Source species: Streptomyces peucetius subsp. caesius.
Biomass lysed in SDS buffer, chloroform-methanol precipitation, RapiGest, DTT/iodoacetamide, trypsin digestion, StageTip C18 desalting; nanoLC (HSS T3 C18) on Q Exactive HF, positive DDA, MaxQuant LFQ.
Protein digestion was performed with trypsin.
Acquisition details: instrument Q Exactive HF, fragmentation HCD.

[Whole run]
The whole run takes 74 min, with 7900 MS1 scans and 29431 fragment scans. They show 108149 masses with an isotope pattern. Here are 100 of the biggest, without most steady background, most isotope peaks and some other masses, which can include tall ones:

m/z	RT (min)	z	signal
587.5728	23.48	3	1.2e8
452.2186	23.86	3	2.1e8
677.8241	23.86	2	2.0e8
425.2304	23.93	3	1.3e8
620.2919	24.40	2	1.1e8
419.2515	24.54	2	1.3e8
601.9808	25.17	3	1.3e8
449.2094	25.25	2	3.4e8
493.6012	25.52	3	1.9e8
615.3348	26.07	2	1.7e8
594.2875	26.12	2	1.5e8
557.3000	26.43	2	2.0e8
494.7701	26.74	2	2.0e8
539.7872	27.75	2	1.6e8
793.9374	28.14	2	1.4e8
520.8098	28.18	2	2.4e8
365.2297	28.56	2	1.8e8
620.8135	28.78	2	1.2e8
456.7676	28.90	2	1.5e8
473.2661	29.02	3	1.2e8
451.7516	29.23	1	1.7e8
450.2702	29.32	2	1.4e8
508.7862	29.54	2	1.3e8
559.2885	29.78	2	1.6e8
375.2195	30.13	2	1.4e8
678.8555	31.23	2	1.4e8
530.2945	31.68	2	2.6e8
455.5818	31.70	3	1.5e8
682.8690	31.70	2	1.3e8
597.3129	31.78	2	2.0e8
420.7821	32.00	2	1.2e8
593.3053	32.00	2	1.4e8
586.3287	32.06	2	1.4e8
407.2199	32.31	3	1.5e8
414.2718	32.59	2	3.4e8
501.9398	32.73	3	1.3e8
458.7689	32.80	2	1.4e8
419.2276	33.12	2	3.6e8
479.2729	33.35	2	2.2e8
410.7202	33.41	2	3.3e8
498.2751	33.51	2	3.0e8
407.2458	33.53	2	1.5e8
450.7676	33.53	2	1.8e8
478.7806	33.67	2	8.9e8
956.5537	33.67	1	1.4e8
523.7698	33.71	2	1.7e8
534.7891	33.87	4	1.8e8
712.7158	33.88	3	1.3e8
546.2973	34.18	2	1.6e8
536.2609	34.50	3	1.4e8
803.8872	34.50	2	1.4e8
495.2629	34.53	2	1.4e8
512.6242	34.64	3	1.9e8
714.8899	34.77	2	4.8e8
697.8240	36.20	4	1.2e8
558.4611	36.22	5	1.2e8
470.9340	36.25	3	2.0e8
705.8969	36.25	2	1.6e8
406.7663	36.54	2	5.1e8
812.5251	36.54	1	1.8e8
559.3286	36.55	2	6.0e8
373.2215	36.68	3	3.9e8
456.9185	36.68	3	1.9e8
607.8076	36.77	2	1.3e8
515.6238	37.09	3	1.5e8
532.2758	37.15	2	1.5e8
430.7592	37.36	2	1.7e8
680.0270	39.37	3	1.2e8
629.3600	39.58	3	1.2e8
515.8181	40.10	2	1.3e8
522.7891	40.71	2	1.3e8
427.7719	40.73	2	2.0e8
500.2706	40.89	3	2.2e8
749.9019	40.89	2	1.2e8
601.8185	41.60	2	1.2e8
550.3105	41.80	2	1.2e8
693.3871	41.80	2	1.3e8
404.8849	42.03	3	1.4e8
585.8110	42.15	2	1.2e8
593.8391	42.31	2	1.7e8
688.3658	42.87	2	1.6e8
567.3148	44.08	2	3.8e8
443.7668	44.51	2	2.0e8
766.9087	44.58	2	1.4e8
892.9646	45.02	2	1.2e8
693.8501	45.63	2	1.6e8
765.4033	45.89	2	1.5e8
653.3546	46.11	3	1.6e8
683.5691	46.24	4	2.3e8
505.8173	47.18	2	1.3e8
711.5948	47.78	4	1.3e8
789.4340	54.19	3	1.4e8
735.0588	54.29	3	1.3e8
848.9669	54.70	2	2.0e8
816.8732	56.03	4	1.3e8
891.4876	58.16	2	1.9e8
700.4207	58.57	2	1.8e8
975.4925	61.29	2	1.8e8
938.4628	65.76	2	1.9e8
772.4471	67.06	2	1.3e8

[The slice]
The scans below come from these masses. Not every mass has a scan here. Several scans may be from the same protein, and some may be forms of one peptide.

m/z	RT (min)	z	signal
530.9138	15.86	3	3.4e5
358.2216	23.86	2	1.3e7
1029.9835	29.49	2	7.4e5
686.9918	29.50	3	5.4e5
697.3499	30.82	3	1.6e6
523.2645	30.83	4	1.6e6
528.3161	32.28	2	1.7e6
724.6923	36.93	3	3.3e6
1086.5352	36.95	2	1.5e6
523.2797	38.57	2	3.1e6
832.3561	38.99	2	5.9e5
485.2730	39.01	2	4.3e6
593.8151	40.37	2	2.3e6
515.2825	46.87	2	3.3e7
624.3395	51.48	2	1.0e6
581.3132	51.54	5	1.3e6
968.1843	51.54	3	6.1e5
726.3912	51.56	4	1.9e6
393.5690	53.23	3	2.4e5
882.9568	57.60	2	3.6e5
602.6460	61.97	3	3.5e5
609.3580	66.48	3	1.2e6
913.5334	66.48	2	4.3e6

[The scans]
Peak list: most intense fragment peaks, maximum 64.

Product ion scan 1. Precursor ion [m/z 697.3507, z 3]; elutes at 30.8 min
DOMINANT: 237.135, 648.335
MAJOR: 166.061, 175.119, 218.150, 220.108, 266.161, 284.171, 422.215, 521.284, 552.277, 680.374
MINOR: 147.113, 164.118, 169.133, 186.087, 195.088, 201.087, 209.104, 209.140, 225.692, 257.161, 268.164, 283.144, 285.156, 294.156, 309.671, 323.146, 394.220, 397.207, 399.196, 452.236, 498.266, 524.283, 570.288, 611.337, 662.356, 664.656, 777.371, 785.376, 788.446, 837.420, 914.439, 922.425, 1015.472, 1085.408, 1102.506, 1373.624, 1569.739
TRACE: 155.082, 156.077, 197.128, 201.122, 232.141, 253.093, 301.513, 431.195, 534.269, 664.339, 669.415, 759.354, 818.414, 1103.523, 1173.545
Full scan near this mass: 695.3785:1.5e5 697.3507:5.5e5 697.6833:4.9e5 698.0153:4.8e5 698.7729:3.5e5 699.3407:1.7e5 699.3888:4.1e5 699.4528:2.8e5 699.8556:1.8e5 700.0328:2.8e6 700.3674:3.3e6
Identified fragments: 147.113 = y1, 218.150 = y2, 648.335 = y6, 777.371 = y7, 914.439 = y8, 1015.472 = y9, 1102.506 = y10, 1173.545 = y11, 1373.624 = y13, 1569.739 = y15, 785.376 = y15++, 237.135 = b2, 294.156 = b3, 422.215 = b5, 521.284 = b6, 309.671 = b7++, 788.446 = b9, 201.122 = y2-NH3, 759.354 = y7-H2O, 209.140 = a2, 266.161 = a3, 394.220 = a5, 155.082 = int(PG), 169.133 = int(VP-CO), 186.087 = int(GGA), 195.088 = int(HG), 197.128 = int(VP), 201.087 = int(AE), 268.164 = int(AVP), 285.156 = int(GGAV), 323.146 = int(HGGA), 397.207 = int(PVAE), 431.195 = int(EPGF)
Potential peptides:
1) VHGGAVPVAEASTHEPGFEAK [confident]

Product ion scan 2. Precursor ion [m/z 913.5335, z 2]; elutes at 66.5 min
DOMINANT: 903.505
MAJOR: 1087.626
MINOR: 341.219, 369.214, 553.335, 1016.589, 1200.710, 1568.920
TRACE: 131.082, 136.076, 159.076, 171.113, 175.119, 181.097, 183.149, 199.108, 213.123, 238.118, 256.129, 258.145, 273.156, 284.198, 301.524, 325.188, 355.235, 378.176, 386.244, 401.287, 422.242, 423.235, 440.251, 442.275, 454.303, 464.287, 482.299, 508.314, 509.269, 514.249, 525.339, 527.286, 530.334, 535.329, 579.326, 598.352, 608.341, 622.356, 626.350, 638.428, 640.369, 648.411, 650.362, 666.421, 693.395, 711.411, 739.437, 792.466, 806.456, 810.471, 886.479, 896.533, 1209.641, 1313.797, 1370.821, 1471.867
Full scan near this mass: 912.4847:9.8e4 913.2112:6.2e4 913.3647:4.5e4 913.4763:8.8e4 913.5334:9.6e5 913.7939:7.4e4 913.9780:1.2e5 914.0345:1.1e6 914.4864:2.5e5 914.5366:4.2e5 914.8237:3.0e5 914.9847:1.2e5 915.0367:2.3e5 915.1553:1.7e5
Identified fragments: 175.119 = y1, 423.235 = y3, 579.326 = y5, 650.362 = y6, 806.456 = y8, 903.505 = y9, 1016.589 = y10, 1087.626 = y11, 1200.710 = y12, 1313.797 = y13, 1370.821 = y14, 1471.867 = y15, 1568.920 = y16, 159.076 = b2, 258.145 = b3, 626.350 = b7, 739.437 = b8, 810.471 = b9, 886.479 = y9-NH3, 608.341 = b7-H2O, 792.466 = b9-H2O, 131.082 = a2, 598.352 = a7, 171.113 = int(AV), 181.097 = int(PT-H2O), 199.108 = int(PT), 238.118 = int(PTG-H2O), 256.129 = int(PTG), 284.198 = int(GLL), 325.188 = int(PGVA), 355.235 = int(GLLA), 369.214 = int(AVPT), 482.299 = int(PTGLL), 553.335 = int(PTGLLA)
Potential peptides:
1) SAVPTGLLALPGVAGVFTR [confident]

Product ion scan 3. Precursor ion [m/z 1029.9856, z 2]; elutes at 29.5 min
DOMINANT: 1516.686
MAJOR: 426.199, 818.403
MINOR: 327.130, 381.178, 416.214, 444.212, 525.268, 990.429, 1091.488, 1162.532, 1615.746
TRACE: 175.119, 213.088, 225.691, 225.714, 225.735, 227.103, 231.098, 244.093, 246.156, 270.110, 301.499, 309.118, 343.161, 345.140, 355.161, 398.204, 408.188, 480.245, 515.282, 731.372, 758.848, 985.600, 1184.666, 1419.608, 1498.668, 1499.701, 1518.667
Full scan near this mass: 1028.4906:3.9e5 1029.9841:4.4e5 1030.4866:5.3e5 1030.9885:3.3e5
Identified fragments: 175.119 = y1, 246.156 = y2, 731.372 = y7, 818.403 = y8, 1091.488 = y11, 1162.532 = y12, 1516.686 = y15, 758.848 = y15++, 1615.746 = y16, 244.093 = b3, 345.140 = b4, 444.212 = b5, 1498.668 = y15-H2O, 327.130 = b4-H2O, 426.199 = b5-H2O, 525.268 = b6-H2O, 416.214 = a5, 213.088 = int(ET-H2O), 227.103 = int(PE), 231.098 = int(ET), 343.161 = int(SPSA), 355.161 = int(PEQ)
Potential peptides:
1) GGETVVPEQATGDSPSATEAR [confident]

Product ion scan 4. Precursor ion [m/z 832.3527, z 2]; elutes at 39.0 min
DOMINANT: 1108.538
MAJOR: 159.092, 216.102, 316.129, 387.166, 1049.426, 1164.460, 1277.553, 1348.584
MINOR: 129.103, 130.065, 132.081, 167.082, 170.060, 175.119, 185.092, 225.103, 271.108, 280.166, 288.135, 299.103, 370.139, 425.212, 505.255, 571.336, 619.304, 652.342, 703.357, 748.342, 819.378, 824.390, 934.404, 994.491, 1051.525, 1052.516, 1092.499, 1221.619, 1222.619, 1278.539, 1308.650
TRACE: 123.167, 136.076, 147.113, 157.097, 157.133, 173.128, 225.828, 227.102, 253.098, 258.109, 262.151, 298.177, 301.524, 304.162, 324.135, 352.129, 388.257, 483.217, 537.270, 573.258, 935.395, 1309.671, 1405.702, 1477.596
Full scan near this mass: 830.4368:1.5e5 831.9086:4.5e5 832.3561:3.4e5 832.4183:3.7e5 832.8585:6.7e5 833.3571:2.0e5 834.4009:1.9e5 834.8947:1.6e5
Identified fragments: 175.119 = y1, 505.255 = y4, 619.304 = y5, 748.342 = y6, 819.378 = y7, 934.404 = y8, 1049.426 = y9, 1164.460 = y10, 1277.553 = y11, 1348.584 = y12, 316.129 = b2, 387.166 = b3, 288.135 = a2, 159.092 = immonium W
Potential peptides:
1) WEALDDDAENGC[+57.0215]IR [confident]

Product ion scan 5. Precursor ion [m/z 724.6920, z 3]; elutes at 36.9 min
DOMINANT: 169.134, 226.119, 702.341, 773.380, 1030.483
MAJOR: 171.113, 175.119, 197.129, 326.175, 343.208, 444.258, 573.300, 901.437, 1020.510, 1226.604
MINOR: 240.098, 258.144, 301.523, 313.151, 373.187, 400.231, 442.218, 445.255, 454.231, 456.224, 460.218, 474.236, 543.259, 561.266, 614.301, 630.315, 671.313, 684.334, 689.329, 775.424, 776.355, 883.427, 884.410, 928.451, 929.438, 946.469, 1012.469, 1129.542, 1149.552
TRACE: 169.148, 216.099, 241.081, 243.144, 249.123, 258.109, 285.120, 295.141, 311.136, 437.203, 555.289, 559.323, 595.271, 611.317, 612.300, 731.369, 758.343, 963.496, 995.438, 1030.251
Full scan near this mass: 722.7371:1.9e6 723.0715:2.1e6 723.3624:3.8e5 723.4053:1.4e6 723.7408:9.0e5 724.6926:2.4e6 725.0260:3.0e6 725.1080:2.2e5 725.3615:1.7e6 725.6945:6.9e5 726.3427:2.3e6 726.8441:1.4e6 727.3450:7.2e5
Identified fragments: 175.119 = y1, 343.208 = y3, 444.258 = y4, 573.300 = y5, 702.341 = y6, 773.380 = y7, 901.437 = y8, 1030.483 = y9, 1129.542 = y10, 1226.604 = y11, 171.113 = b2, 258.144 = b3, 731.369 = b7, 946.469 = b9, 555.289 = y5-H2O, 684.334 = y6-H2O, 883.427 = y8-H2O, 884.410 = y8-NH3, 442.218 = y8-H2O++, 1012.469 = y9-H2O, 928.451 = b9-H2O, 929.438 = b9-NH3, 169.134 = int(PV-CO), 197.129 = int(PV), 216.099 = int(SQ), 226.119 = int(PQ), 240.098 = int(EQ-H2O), 249.123 = int(FT), 258.109 = int(EQ), 295.141 = int(SPQ-H2O), 313.151 = int(SPQ), 373.187 = int(PQF), 454.231 = int(QPVE), 460.218 = int(SPQF), 474.236 = int(PQFT), 561.266 = int(PQFTS), 689.329 = int(PQFTSQ)
Potential peptides:
1) AVSPQFTSQPVEQAEETPAR [confident]

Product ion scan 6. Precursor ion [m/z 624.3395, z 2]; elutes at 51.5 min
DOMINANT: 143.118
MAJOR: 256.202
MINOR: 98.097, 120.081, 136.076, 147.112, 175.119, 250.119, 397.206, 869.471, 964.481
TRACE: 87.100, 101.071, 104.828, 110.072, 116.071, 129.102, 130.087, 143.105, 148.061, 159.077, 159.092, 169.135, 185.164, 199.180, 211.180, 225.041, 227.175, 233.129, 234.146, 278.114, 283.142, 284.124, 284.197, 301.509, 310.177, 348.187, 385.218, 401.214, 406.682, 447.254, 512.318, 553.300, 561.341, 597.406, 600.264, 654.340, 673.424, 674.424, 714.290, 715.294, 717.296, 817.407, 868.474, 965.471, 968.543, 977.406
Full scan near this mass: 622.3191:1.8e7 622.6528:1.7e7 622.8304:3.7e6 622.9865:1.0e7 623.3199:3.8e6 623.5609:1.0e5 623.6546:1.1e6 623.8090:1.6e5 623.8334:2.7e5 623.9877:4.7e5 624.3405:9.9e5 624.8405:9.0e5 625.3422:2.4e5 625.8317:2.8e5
Identified fragments: -
Potential peptides: none found

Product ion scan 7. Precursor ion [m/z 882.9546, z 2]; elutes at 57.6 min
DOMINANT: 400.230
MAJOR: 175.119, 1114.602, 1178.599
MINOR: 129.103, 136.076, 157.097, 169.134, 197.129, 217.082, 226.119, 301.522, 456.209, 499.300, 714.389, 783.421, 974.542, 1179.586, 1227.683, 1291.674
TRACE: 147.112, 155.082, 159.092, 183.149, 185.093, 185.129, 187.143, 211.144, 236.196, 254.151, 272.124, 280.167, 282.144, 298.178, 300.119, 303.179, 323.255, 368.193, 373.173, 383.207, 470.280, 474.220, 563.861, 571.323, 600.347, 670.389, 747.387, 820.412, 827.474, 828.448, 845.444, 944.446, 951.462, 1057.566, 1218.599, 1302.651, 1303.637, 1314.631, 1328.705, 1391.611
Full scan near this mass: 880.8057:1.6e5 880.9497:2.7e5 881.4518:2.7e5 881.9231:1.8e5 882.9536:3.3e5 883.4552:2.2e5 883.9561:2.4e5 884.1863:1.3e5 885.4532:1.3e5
Identified fragments: 175.119 = y1, 303.179 = y2, 400.230 = y3, 499.300 = y4, 600.347 = y5, 714.389 = y6, 827.474 = y7, 974.542 = y8, 1178.599 = y10, 1291.674 = y11, 747.387 = y13++, 157.097 = b2, 272.124 = b3, 373.173 = b4, 474.220 = b5, 383.207 = y3-NH3, 1114.602 = y10-CH4SO, 1227.683 = y11-CH4SO, 845.444 = y15-H2O++, 456.209 = b5-H2O, 129.103 = a2, 169.134 = int(VP-CO), 197.129 = int(VP), 217.082 = int(DT), 226.119 = int(PQ), 280.167 = int(TVP-H2O), 298.178 = int(TVP)
Potential peptides:
1) GVDTTIGM[+15.9949]FLNTVPQR [confident]

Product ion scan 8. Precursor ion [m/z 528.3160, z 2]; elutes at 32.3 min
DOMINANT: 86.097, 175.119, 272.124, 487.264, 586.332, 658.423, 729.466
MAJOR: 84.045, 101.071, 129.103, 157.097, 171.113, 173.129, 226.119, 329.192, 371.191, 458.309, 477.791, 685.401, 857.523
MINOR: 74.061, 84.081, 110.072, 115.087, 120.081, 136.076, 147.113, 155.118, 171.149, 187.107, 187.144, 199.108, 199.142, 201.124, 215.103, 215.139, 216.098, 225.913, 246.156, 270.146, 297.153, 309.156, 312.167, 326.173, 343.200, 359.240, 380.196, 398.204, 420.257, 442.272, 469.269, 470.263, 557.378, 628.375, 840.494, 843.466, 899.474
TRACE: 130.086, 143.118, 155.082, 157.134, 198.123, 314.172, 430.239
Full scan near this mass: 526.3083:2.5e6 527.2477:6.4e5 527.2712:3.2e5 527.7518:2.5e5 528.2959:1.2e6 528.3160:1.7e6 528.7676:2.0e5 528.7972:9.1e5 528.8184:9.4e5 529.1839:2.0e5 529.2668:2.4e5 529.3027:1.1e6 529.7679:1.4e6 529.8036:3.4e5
Identified fragments: 175.119 = y1, 246.156 = y2, 359.240 = y3, 458.309 = y4, 557.378 = y5, 658.423 = y6, 729.466 = y7, 857.523 = y8, 477.791 = y9++, 199.108 = b2, 398.204 = b4, 840.494 = y8-NH3, 420.257 = y8-H2O++, 309.156 = b3-H2O, 380.196 = b4-H2O, 74.061 = a1, 171.113 = a2, 297.153 = int(PQA), 84.045 = immonium Q-NH3, 86.097 = immonium L/I, 101.071 = immonium Q
Potential peptides:
1) TPQATVVLAR [confident]

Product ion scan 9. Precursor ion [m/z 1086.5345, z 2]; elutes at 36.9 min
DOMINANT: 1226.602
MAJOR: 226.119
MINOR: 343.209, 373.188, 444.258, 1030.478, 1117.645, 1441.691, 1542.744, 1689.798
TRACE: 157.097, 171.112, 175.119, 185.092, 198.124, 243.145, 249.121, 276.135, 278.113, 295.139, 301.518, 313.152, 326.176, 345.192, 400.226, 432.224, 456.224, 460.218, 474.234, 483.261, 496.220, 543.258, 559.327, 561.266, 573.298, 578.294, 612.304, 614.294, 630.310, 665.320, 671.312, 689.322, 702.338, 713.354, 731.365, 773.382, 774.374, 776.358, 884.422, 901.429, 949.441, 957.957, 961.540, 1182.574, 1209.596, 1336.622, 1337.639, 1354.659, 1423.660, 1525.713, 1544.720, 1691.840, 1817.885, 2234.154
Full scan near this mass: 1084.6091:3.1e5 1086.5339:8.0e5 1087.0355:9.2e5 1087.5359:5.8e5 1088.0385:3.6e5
Same neutral mass as scan 5, in a different charge state and at about the same time. Recurring here: that scan's y3, y4, y5, y6, y7, y8, y9 and y11.
Identified fragments: 175.119 = y1, 343.209 = y3, 444.258 = y4, 573.298 = y5, 702.338 = y6, 773.382 = y7, 901.429 = y8, 1030.478 = y9, 1226.602 = y11, 1354.659 = y12, 1441.691 = y13, 1542.744 = y14, 1689.798 = y15, 1817.885 = y16, 957.957 = y17++, 171.112 = b2, 483.261 = b5, 731.365 = b7, 884.422 = y8-NH3, 1209.596 = y11-NH3, 1337.639 = y12-NH3, 1423.660 = y13-H2O, 1525.713 = y14-NH3, 949.441 = y17-NH3++, 612.304 = b6-H2O, 713.354 = b7-H2O, 157.097 = int(SP-CO), 185.092 = int(SP), 198.124 = int(PQ-CO), 226.119 = int(PQ), 249.121 = int(FT), 276.135 = int(QF), 295.139 = int(SPQ-H2O), 313.152 = int(SPQ), 373.188 = int(PQF), 460.218 = int(SPQF), 474.234 = int(PQFT), 561.266 = int(PQFTS), 689.322 = int(PQFTSQ)
Potential peptides:
1) AVSPQFTSQPVEQAEETPAR [confident]

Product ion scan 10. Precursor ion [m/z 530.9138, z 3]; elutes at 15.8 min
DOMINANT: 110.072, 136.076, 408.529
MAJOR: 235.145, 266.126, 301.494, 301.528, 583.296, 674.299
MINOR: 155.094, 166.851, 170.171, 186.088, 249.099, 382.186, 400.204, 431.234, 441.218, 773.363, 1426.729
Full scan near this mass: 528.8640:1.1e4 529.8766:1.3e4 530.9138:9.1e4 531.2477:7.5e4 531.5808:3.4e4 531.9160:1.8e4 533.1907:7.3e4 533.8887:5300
Identified fragments: -
Potential peptides: unassigned

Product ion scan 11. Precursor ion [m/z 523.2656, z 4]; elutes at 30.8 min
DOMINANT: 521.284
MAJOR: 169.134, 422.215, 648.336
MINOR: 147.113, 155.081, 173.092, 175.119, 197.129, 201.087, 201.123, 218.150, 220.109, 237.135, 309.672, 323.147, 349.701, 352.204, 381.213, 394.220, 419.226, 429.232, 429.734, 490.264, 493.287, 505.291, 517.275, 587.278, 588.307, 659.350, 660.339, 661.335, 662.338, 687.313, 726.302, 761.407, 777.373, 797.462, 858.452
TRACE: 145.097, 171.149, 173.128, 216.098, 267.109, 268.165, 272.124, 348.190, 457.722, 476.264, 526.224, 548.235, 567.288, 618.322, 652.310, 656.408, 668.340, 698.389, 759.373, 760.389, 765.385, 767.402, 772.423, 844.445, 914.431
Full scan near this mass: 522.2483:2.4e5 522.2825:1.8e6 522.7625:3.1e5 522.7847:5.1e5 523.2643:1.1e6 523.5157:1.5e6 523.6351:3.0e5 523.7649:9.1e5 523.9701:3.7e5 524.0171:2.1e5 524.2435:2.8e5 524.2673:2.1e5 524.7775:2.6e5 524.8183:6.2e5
Same neutral mass as scan 1, in a different charge state and at about the same time. Recurring here: scan 1's b5, b6, b7++, y1, y2, y6, y7 and y8.
Identified fragments: 147.113 = y1, 218.150 = y2, 648.336 = y6, 777.373 = y7, 914.431 = y8, 457.722 = y8++, 587.278 = y11++, 687.313 = y13++, 237.135 = b2, 422.215 = b5, 521.284 = b6, 309.672 = b7++, 201.123 = y2-NH3, 759.373 = y7-H2O, 394.220 = a5, 493.287 = a6, 268.165 = int(AVP), 272.124 = int(AEA), 323.147 = int(HGGA)
Potential peptides:
1) VHGGAVPVAEASTHEPGFEAK [confident]

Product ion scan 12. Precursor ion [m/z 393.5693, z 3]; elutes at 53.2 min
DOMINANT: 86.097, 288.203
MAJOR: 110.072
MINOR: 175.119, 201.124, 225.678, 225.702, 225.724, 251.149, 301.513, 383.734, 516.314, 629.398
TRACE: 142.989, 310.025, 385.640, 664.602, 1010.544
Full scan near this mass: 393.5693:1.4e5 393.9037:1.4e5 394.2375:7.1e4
Identified fragments: 175.119 = y1, 288.203 = y2, 516.314 = y4, 629.398 = y5, 383.734 = y6++, 251.149 = int(LH), 86.097 = immonium L/I, 110.072 = immonium H
Potential peptides:
1) LADLHLLDLR [confident]
Protein: Alkaline phosphatase D family protein (OGH68_09015, A0ABY6I5U9)

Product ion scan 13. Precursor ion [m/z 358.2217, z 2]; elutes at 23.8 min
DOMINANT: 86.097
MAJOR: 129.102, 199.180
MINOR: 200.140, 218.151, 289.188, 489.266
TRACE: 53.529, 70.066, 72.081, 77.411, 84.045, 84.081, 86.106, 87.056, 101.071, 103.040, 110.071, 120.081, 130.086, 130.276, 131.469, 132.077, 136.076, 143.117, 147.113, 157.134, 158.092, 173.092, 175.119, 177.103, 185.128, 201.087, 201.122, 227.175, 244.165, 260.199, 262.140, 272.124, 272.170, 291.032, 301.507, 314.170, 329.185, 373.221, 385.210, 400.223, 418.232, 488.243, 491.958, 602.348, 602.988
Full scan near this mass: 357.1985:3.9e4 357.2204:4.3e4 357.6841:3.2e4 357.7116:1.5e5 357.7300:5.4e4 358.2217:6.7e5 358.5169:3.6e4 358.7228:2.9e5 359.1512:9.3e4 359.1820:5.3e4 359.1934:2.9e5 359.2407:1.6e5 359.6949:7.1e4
Identified fragments: 218.151 = y2, 289.188 = y3, 418.232 = y4, 489.266 = y5, 602.348 = y6, 227.175 = b2, 200.140 = y2-H2O, 201.122 = y2-NH3, 400.223 = y4-H2O, 199.180 = a2, 157.134 = int(LA-CO), 173.092 = int(AE-CO), 185.128 = int(LA), 201.087 = int(AE), 272.124 = int(AEA), 314.170 = int(LAE), 385.210 = int(LAEA), 84.045 = immonium E-H2O, 84.081 = immonium K-NH3, 86.097 = immonium L/I
Potential peptides:
1) LLAEAKA [likely]
2) LAELAAK [unlikely]

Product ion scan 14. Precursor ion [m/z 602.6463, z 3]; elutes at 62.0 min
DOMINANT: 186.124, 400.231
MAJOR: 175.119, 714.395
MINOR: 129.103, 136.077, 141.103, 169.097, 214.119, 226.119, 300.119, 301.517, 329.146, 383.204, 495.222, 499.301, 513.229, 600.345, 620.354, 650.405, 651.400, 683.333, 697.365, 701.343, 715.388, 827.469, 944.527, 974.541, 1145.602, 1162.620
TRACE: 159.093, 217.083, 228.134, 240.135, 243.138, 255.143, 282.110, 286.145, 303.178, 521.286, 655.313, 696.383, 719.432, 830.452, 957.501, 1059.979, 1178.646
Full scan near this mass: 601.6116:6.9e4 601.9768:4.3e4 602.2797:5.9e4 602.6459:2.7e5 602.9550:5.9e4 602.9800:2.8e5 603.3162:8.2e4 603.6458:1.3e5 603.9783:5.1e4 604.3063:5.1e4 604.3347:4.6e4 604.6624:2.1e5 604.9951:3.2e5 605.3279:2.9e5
Compared with scan 7, this peptide measures about 41.02 Da heavier. The peaks in common include that scan's y1, y2, y3, y4, y5, y6, y7 and y8.
Identified fragments: 175.119 = y1, 303.178 = y2, 400.231 = y3, 499.301 = y4, 600.345 = y5, 714.395 = y6, 827.469 = y7, 974.541 = y8, 1162.620 = y10, 214.119 = b2, 329.146 = b3, 701.343 = b7, 383.204 = y3-NH3, 696.383 = y6-H2O, 697.365 = y6-NH3, 957.501 = y8-NH3, 513.229 = b5-H2O, 683.333 = b7-H2O, 186.124 = a2, 217.083 = int(DT), 226.119 = int(PQ), 228.134 = int(LN)
Potential peptides:
1) [+57.0215]-GVDTTIGMFLNTVPQR [likely]

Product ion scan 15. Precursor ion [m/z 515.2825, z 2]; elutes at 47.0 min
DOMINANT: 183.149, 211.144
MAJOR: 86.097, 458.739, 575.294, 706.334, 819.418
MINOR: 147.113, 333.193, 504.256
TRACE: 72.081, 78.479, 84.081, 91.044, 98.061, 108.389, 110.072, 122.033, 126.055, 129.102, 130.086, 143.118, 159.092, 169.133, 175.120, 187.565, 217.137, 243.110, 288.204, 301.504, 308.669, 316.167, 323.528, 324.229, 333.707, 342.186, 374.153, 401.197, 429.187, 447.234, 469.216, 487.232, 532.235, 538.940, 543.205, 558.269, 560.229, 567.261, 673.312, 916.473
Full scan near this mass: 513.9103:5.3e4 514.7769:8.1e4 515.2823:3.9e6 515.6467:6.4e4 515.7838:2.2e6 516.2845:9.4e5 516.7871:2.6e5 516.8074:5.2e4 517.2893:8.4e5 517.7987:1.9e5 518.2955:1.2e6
Identified fragments: 147.113 = y1, 333.193 = y2, 447.234 = y3, 504.256 = y4, 575.294 = y5, 706.334 = y6, 819.418 = y7, 916.473 = y8, 458.739 = y8++, 211.144 = b2, 324.229 = b3, 129.102 = y1-H2O, 130.086 = y1-NH3, 316.167 = y2-NH3, 487.232 = y4-NH3, 558.269 = y5-NH3, 183.149 = a2, 243.110 = int(AGN), 342.186 = int(PLM), 429.187 = int(AGNW), 84.081 = immonium K-NH3, 86.097 = immonium L/I, 159.092 = immonium W
Potential peptides:
1) IPLMAGNWK [confident]

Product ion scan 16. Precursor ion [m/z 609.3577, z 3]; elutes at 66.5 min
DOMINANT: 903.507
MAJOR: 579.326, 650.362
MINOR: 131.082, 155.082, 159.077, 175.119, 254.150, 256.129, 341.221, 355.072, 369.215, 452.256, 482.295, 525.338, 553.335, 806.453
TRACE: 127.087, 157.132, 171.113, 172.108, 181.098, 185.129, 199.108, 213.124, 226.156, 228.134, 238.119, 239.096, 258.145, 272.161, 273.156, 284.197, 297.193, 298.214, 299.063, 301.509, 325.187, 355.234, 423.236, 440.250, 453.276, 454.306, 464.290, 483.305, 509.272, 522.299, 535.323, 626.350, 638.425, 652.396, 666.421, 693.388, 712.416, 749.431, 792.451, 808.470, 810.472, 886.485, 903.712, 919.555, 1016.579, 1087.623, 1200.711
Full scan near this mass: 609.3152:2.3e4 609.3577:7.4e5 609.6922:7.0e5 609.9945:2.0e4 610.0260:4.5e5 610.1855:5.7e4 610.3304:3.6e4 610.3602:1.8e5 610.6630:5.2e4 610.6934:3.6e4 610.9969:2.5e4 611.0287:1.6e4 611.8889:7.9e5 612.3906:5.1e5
Same neutral mass as scan 2, in a different charge state and at about the same time. Shared peaks include scan 2's y1, y3, y5, y6, y8, y9, y11 and y12.
Identified fragments: 175.119 = y1, 423.236 = y3, 522.299 = y4, 579.326 = y5, 650.362 = y6, 749.431 = y7, 806.453 = y8, 903.507 = y9, 452.256 = y9++, 1087.623 = y11, 1200.711 = y12, 159.077 = b2, 258.145 = b3, 626.350 = b7, 810.472 = b9, 886.485 = y9-NH3, 131.082 = a2, 127.087 = int(PG-CO), 155.082 = int(PG), 157.132 = int(LA-CO), 171.113 = int(AV), 181.098 = int(PT-H2O), 185.129 = int(LA), 199.108 = int(PT), 228.134 = int(GVA), 238.119 = int(PTG-H2O), 254.150 = int(PGV), 256.129 = int(PTG), 272.161 = int(TGL), 284.197 = int(GLL), 298.214 = int(LLA), 325.187 = int(PGVA), 355.234 = int(GLLA), 369.215 = int(AVPT), 482.295 = int(PTGLL), 553.335 = int(PTGLLA)
Potential peptides:
1) SAVPTGLLALPGVAGVFTR [confident]

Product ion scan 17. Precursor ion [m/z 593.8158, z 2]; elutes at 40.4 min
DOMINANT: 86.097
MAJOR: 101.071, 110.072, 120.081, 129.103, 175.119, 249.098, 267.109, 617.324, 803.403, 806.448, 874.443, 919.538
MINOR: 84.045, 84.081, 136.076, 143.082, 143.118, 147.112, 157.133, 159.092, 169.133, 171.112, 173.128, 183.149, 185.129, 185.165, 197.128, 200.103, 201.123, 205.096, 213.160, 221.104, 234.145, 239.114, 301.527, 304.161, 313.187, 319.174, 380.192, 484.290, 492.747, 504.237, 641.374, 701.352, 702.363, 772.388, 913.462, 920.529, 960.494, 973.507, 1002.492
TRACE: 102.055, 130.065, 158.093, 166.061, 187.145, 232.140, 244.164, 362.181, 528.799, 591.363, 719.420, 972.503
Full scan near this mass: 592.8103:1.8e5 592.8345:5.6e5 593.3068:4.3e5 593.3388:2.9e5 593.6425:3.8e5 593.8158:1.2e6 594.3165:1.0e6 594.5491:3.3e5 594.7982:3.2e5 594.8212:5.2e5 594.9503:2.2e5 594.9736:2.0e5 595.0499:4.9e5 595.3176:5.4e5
Identified fragments: 175.119 = y1, 304.161 = y2, 504.237 = y4, 617.324 = y5, 803.403 = y6, 874.443 = y7, 1002.492 = y8, 185.129 = b2, 313.187 = b3, 158.093 = y1-NH3, 492.747 = y8-H2O++, 157.133 = a2, 84.045 = immonium E-H2O, 86.097 = immonium L/I, 101.071 = immonium Q, 102.055 = immonium E, 159.092 = immonium W
Potential peptides:
1) LAQAWLAEER [confident]

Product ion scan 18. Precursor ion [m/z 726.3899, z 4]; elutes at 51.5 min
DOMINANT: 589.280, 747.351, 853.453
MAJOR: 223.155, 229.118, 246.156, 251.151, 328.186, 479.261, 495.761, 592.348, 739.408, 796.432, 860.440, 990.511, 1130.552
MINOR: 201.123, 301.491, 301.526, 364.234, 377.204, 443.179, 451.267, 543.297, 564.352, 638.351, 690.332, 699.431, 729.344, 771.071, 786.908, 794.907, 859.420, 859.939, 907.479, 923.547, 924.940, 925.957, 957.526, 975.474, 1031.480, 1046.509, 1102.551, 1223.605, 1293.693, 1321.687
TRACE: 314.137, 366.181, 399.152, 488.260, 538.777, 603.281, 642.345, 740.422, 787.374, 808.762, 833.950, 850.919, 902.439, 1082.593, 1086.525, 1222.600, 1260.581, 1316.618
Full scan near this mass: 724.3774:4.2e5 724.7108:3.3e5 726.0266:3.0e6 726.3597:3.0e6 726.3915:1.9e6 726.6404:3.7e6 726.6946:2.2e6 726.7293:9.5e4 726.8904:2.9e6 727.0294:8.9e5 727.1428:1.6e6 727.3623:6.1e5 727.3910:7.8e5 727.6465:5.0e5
Identified fragments: 246.156 = y2, 543.297 = y5, 739.408 = y7, 796.432 = y8, 853.453 = y9, 990.511 = y10, 495.761 = y10++, 771.071 = y23+++, 808.762 = y24+++, 229.118 = b2, 479.261 = b4, 592.348 = b5, 833.950 = b16++, 907.479 = b17++, 638.351 = b18+++, 201.123 = a2, 451.267 = a4, 564.352 = a5, 364.234 = int(LHL), 366.181 = int(DLH), 399.152 = int(PDAD)
Potential peptides:
1) IDLHLPDADGPRPAVVFVHGGPVPAEAR [probable]

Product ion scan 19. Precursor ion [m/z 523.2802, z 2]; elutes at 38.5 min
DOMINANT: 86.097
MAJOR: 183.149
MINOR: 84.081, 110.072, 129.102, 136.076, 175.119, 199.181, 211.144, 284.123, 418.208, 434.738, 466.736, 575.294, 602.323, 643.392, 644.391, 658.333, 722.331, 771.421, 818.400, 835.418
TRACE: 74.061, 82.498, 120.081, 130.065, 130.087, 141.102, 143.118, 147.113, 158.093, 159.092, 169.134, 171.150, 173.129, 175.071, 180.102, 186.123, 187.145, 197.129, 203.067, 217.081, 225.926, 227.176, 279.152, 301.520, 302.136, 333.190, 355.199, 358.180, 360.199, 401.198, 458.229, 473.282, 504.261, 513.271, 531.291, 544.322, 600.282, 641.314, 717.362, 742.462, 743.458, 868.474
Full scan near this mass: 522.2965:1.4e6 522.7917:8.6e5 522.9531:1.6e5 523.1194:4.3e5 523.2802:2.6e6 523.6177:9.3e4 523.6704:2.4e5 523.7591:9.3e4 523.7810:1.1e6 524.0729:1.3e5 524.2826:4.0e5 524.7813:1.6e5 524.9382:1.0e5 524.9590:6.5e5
Relative to scan 15, the neutral mass is about 16.00 Da heavier. Shared peaks include that scan's b2, y1, y2, y4 and y5. Shifted by that mass, divided by the ion's charge: that scan's y6 to 722.331, y7 to 835.418, y8++ to 466.736.
Identified fragments: 147.113 = y1, 333.190 = y2, 504.261 = y4, 575.294 = y5, 722.331 = y6, 835.418 = y7, 418.208 = y7++, 466.736 = y8++, 211.144 = b2, 129.102 = y1-H2O, 130.087 = y1-NH3, 658.333 = y6-CH4SO, 818.400 = y7-NH3, 868.474 = y8-CH4SO, 434.738 = y8-CH4SO++, 458.229 = y8-NH3++, 183.149 = a2, 358.180 = int(PLM[+15.9949]), 600.282 = int(PLM[+15.9949]AGN), 84.081 = immonium K-NH3, 86.097 = immonium L/I, 159.092 = immonium W
Potential peptides:
1) IPLM[+15.9949]AGNWK [confident]

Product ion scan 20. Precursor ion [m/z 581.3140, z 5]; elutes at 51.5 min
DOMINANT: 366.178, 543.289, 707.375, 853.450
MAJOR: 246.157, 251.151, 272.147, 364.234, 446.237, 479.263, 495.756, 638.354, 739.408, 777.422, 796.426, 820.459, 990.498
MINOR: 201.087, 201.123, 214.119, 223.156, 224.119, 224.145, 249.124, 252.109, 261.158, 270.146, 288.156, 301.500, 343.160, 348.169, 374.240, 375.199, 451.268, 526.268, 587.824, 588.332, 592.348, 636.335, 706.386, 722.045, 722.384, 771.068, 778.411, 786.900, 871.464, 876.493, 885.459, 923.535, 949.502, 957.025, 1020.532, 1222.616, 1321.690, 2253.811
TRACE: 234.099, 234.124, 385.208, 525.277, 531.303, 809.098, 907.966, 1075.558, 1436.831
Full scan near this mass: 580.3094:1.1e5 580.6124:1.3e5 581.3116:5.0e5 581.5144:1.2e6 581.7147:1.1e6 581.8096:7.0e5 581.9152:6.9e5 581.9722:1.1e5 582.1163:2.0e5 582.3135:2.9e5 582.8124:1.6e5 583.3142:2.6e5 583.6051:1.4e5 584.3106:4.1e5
Same neutral mass as scan 18, in a different charge state and at about the same time. Shared peaks include scan 18's b5, b18+++, y2, y5, y7, y8, y9 and y23+++.
Identified fragments: 246.157 = y2, 375.199 = y3, 446.237 = y4, 543.289 = y5, 272.147 = y5++, 739.408 = y7, 796.426 = y8, 853.450 = y9, 771.068 = y23+++, 479.263 = b4, 592.348 = b5, 990.498 = b9, 495.756 = b9++, 957.025 = b18++, 638.354 = b18+++, 722.045 = b21+++, 525.277 = y5-H2O, 526.268 = y5-NH3, 722.384 = y7-NH3, 778.411 = y8-H2O, 871.464 = y17-NH3++, 201.123 = a2, 451.268 = a4, 201.087 = int(AE), 223.156 = int(LH-CO), 251.151 = int(LH), 252.109 = int(HGG), 364.234 = int(LHL), 366.178 = int(DLH)
Potential peptides:
1) IDLHLPDADGPRPAVVFVHGGPVPAEAR [probable]

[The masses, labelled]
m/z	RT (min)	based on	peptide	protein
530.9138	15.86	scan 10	unlabelled	-
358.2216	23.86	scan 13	LLAEAKA (uncertain)	-
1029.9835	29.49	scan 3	GGETVVPEQATGDSPSATEAR	-
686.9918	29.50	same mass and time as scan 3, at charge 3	GGETVVPEQATGDSPSATEAR	-
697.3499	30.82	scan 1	VHGGAVPVAEASTHEPGFEAK	-
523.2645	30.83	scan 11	VHGGAVPVAEASTHEPGFEAK	-
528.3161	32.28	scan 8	TPQATVVLAR	-
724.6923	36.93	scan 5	AVSPQFTSQPVEQAEETPAR	-
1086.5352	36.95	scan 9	AVSPQFTSQPVEQAEETPAR	-
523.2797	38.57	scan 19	IPLM[+15.9949]AGNWK	-
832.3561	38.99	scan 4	WEALDDDAENGC[+57.0215]IR	-
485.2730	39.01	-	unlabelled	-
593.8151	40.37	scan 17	LAQAWLAEER	-
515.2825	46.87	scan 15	IPLMAGNWK	-
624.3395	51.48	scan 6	unlabelled	-
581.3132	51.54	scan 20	IDLHLPDADGPRPAVVFVHGGPVPAEAR	-
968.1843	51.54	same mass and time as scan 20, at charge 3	IDLHLPDADGPRPAVVFVHGGPVPAEAR	-
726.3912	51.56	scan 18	IDLHLPDADGPRPAVVFVHGGPVPAEAR	-
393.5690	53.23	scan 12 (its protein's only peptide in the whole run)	LADLHLLDLR	Alkaline phosphatase D family protein (A0ABY6I5U9) (rests on one peptide)
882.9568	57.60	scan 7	GVDTTIGM[+15.9949]FLNTVPQR	-
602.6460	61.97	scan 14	[+57.0215]-GVDTTIGMFLNTVPQR (uncertain)	-
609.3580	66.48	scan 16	SAVPTGLLALPGVAGVFTR	-
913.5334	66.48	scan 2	SAVPTGLLALPGVAGVFTR	-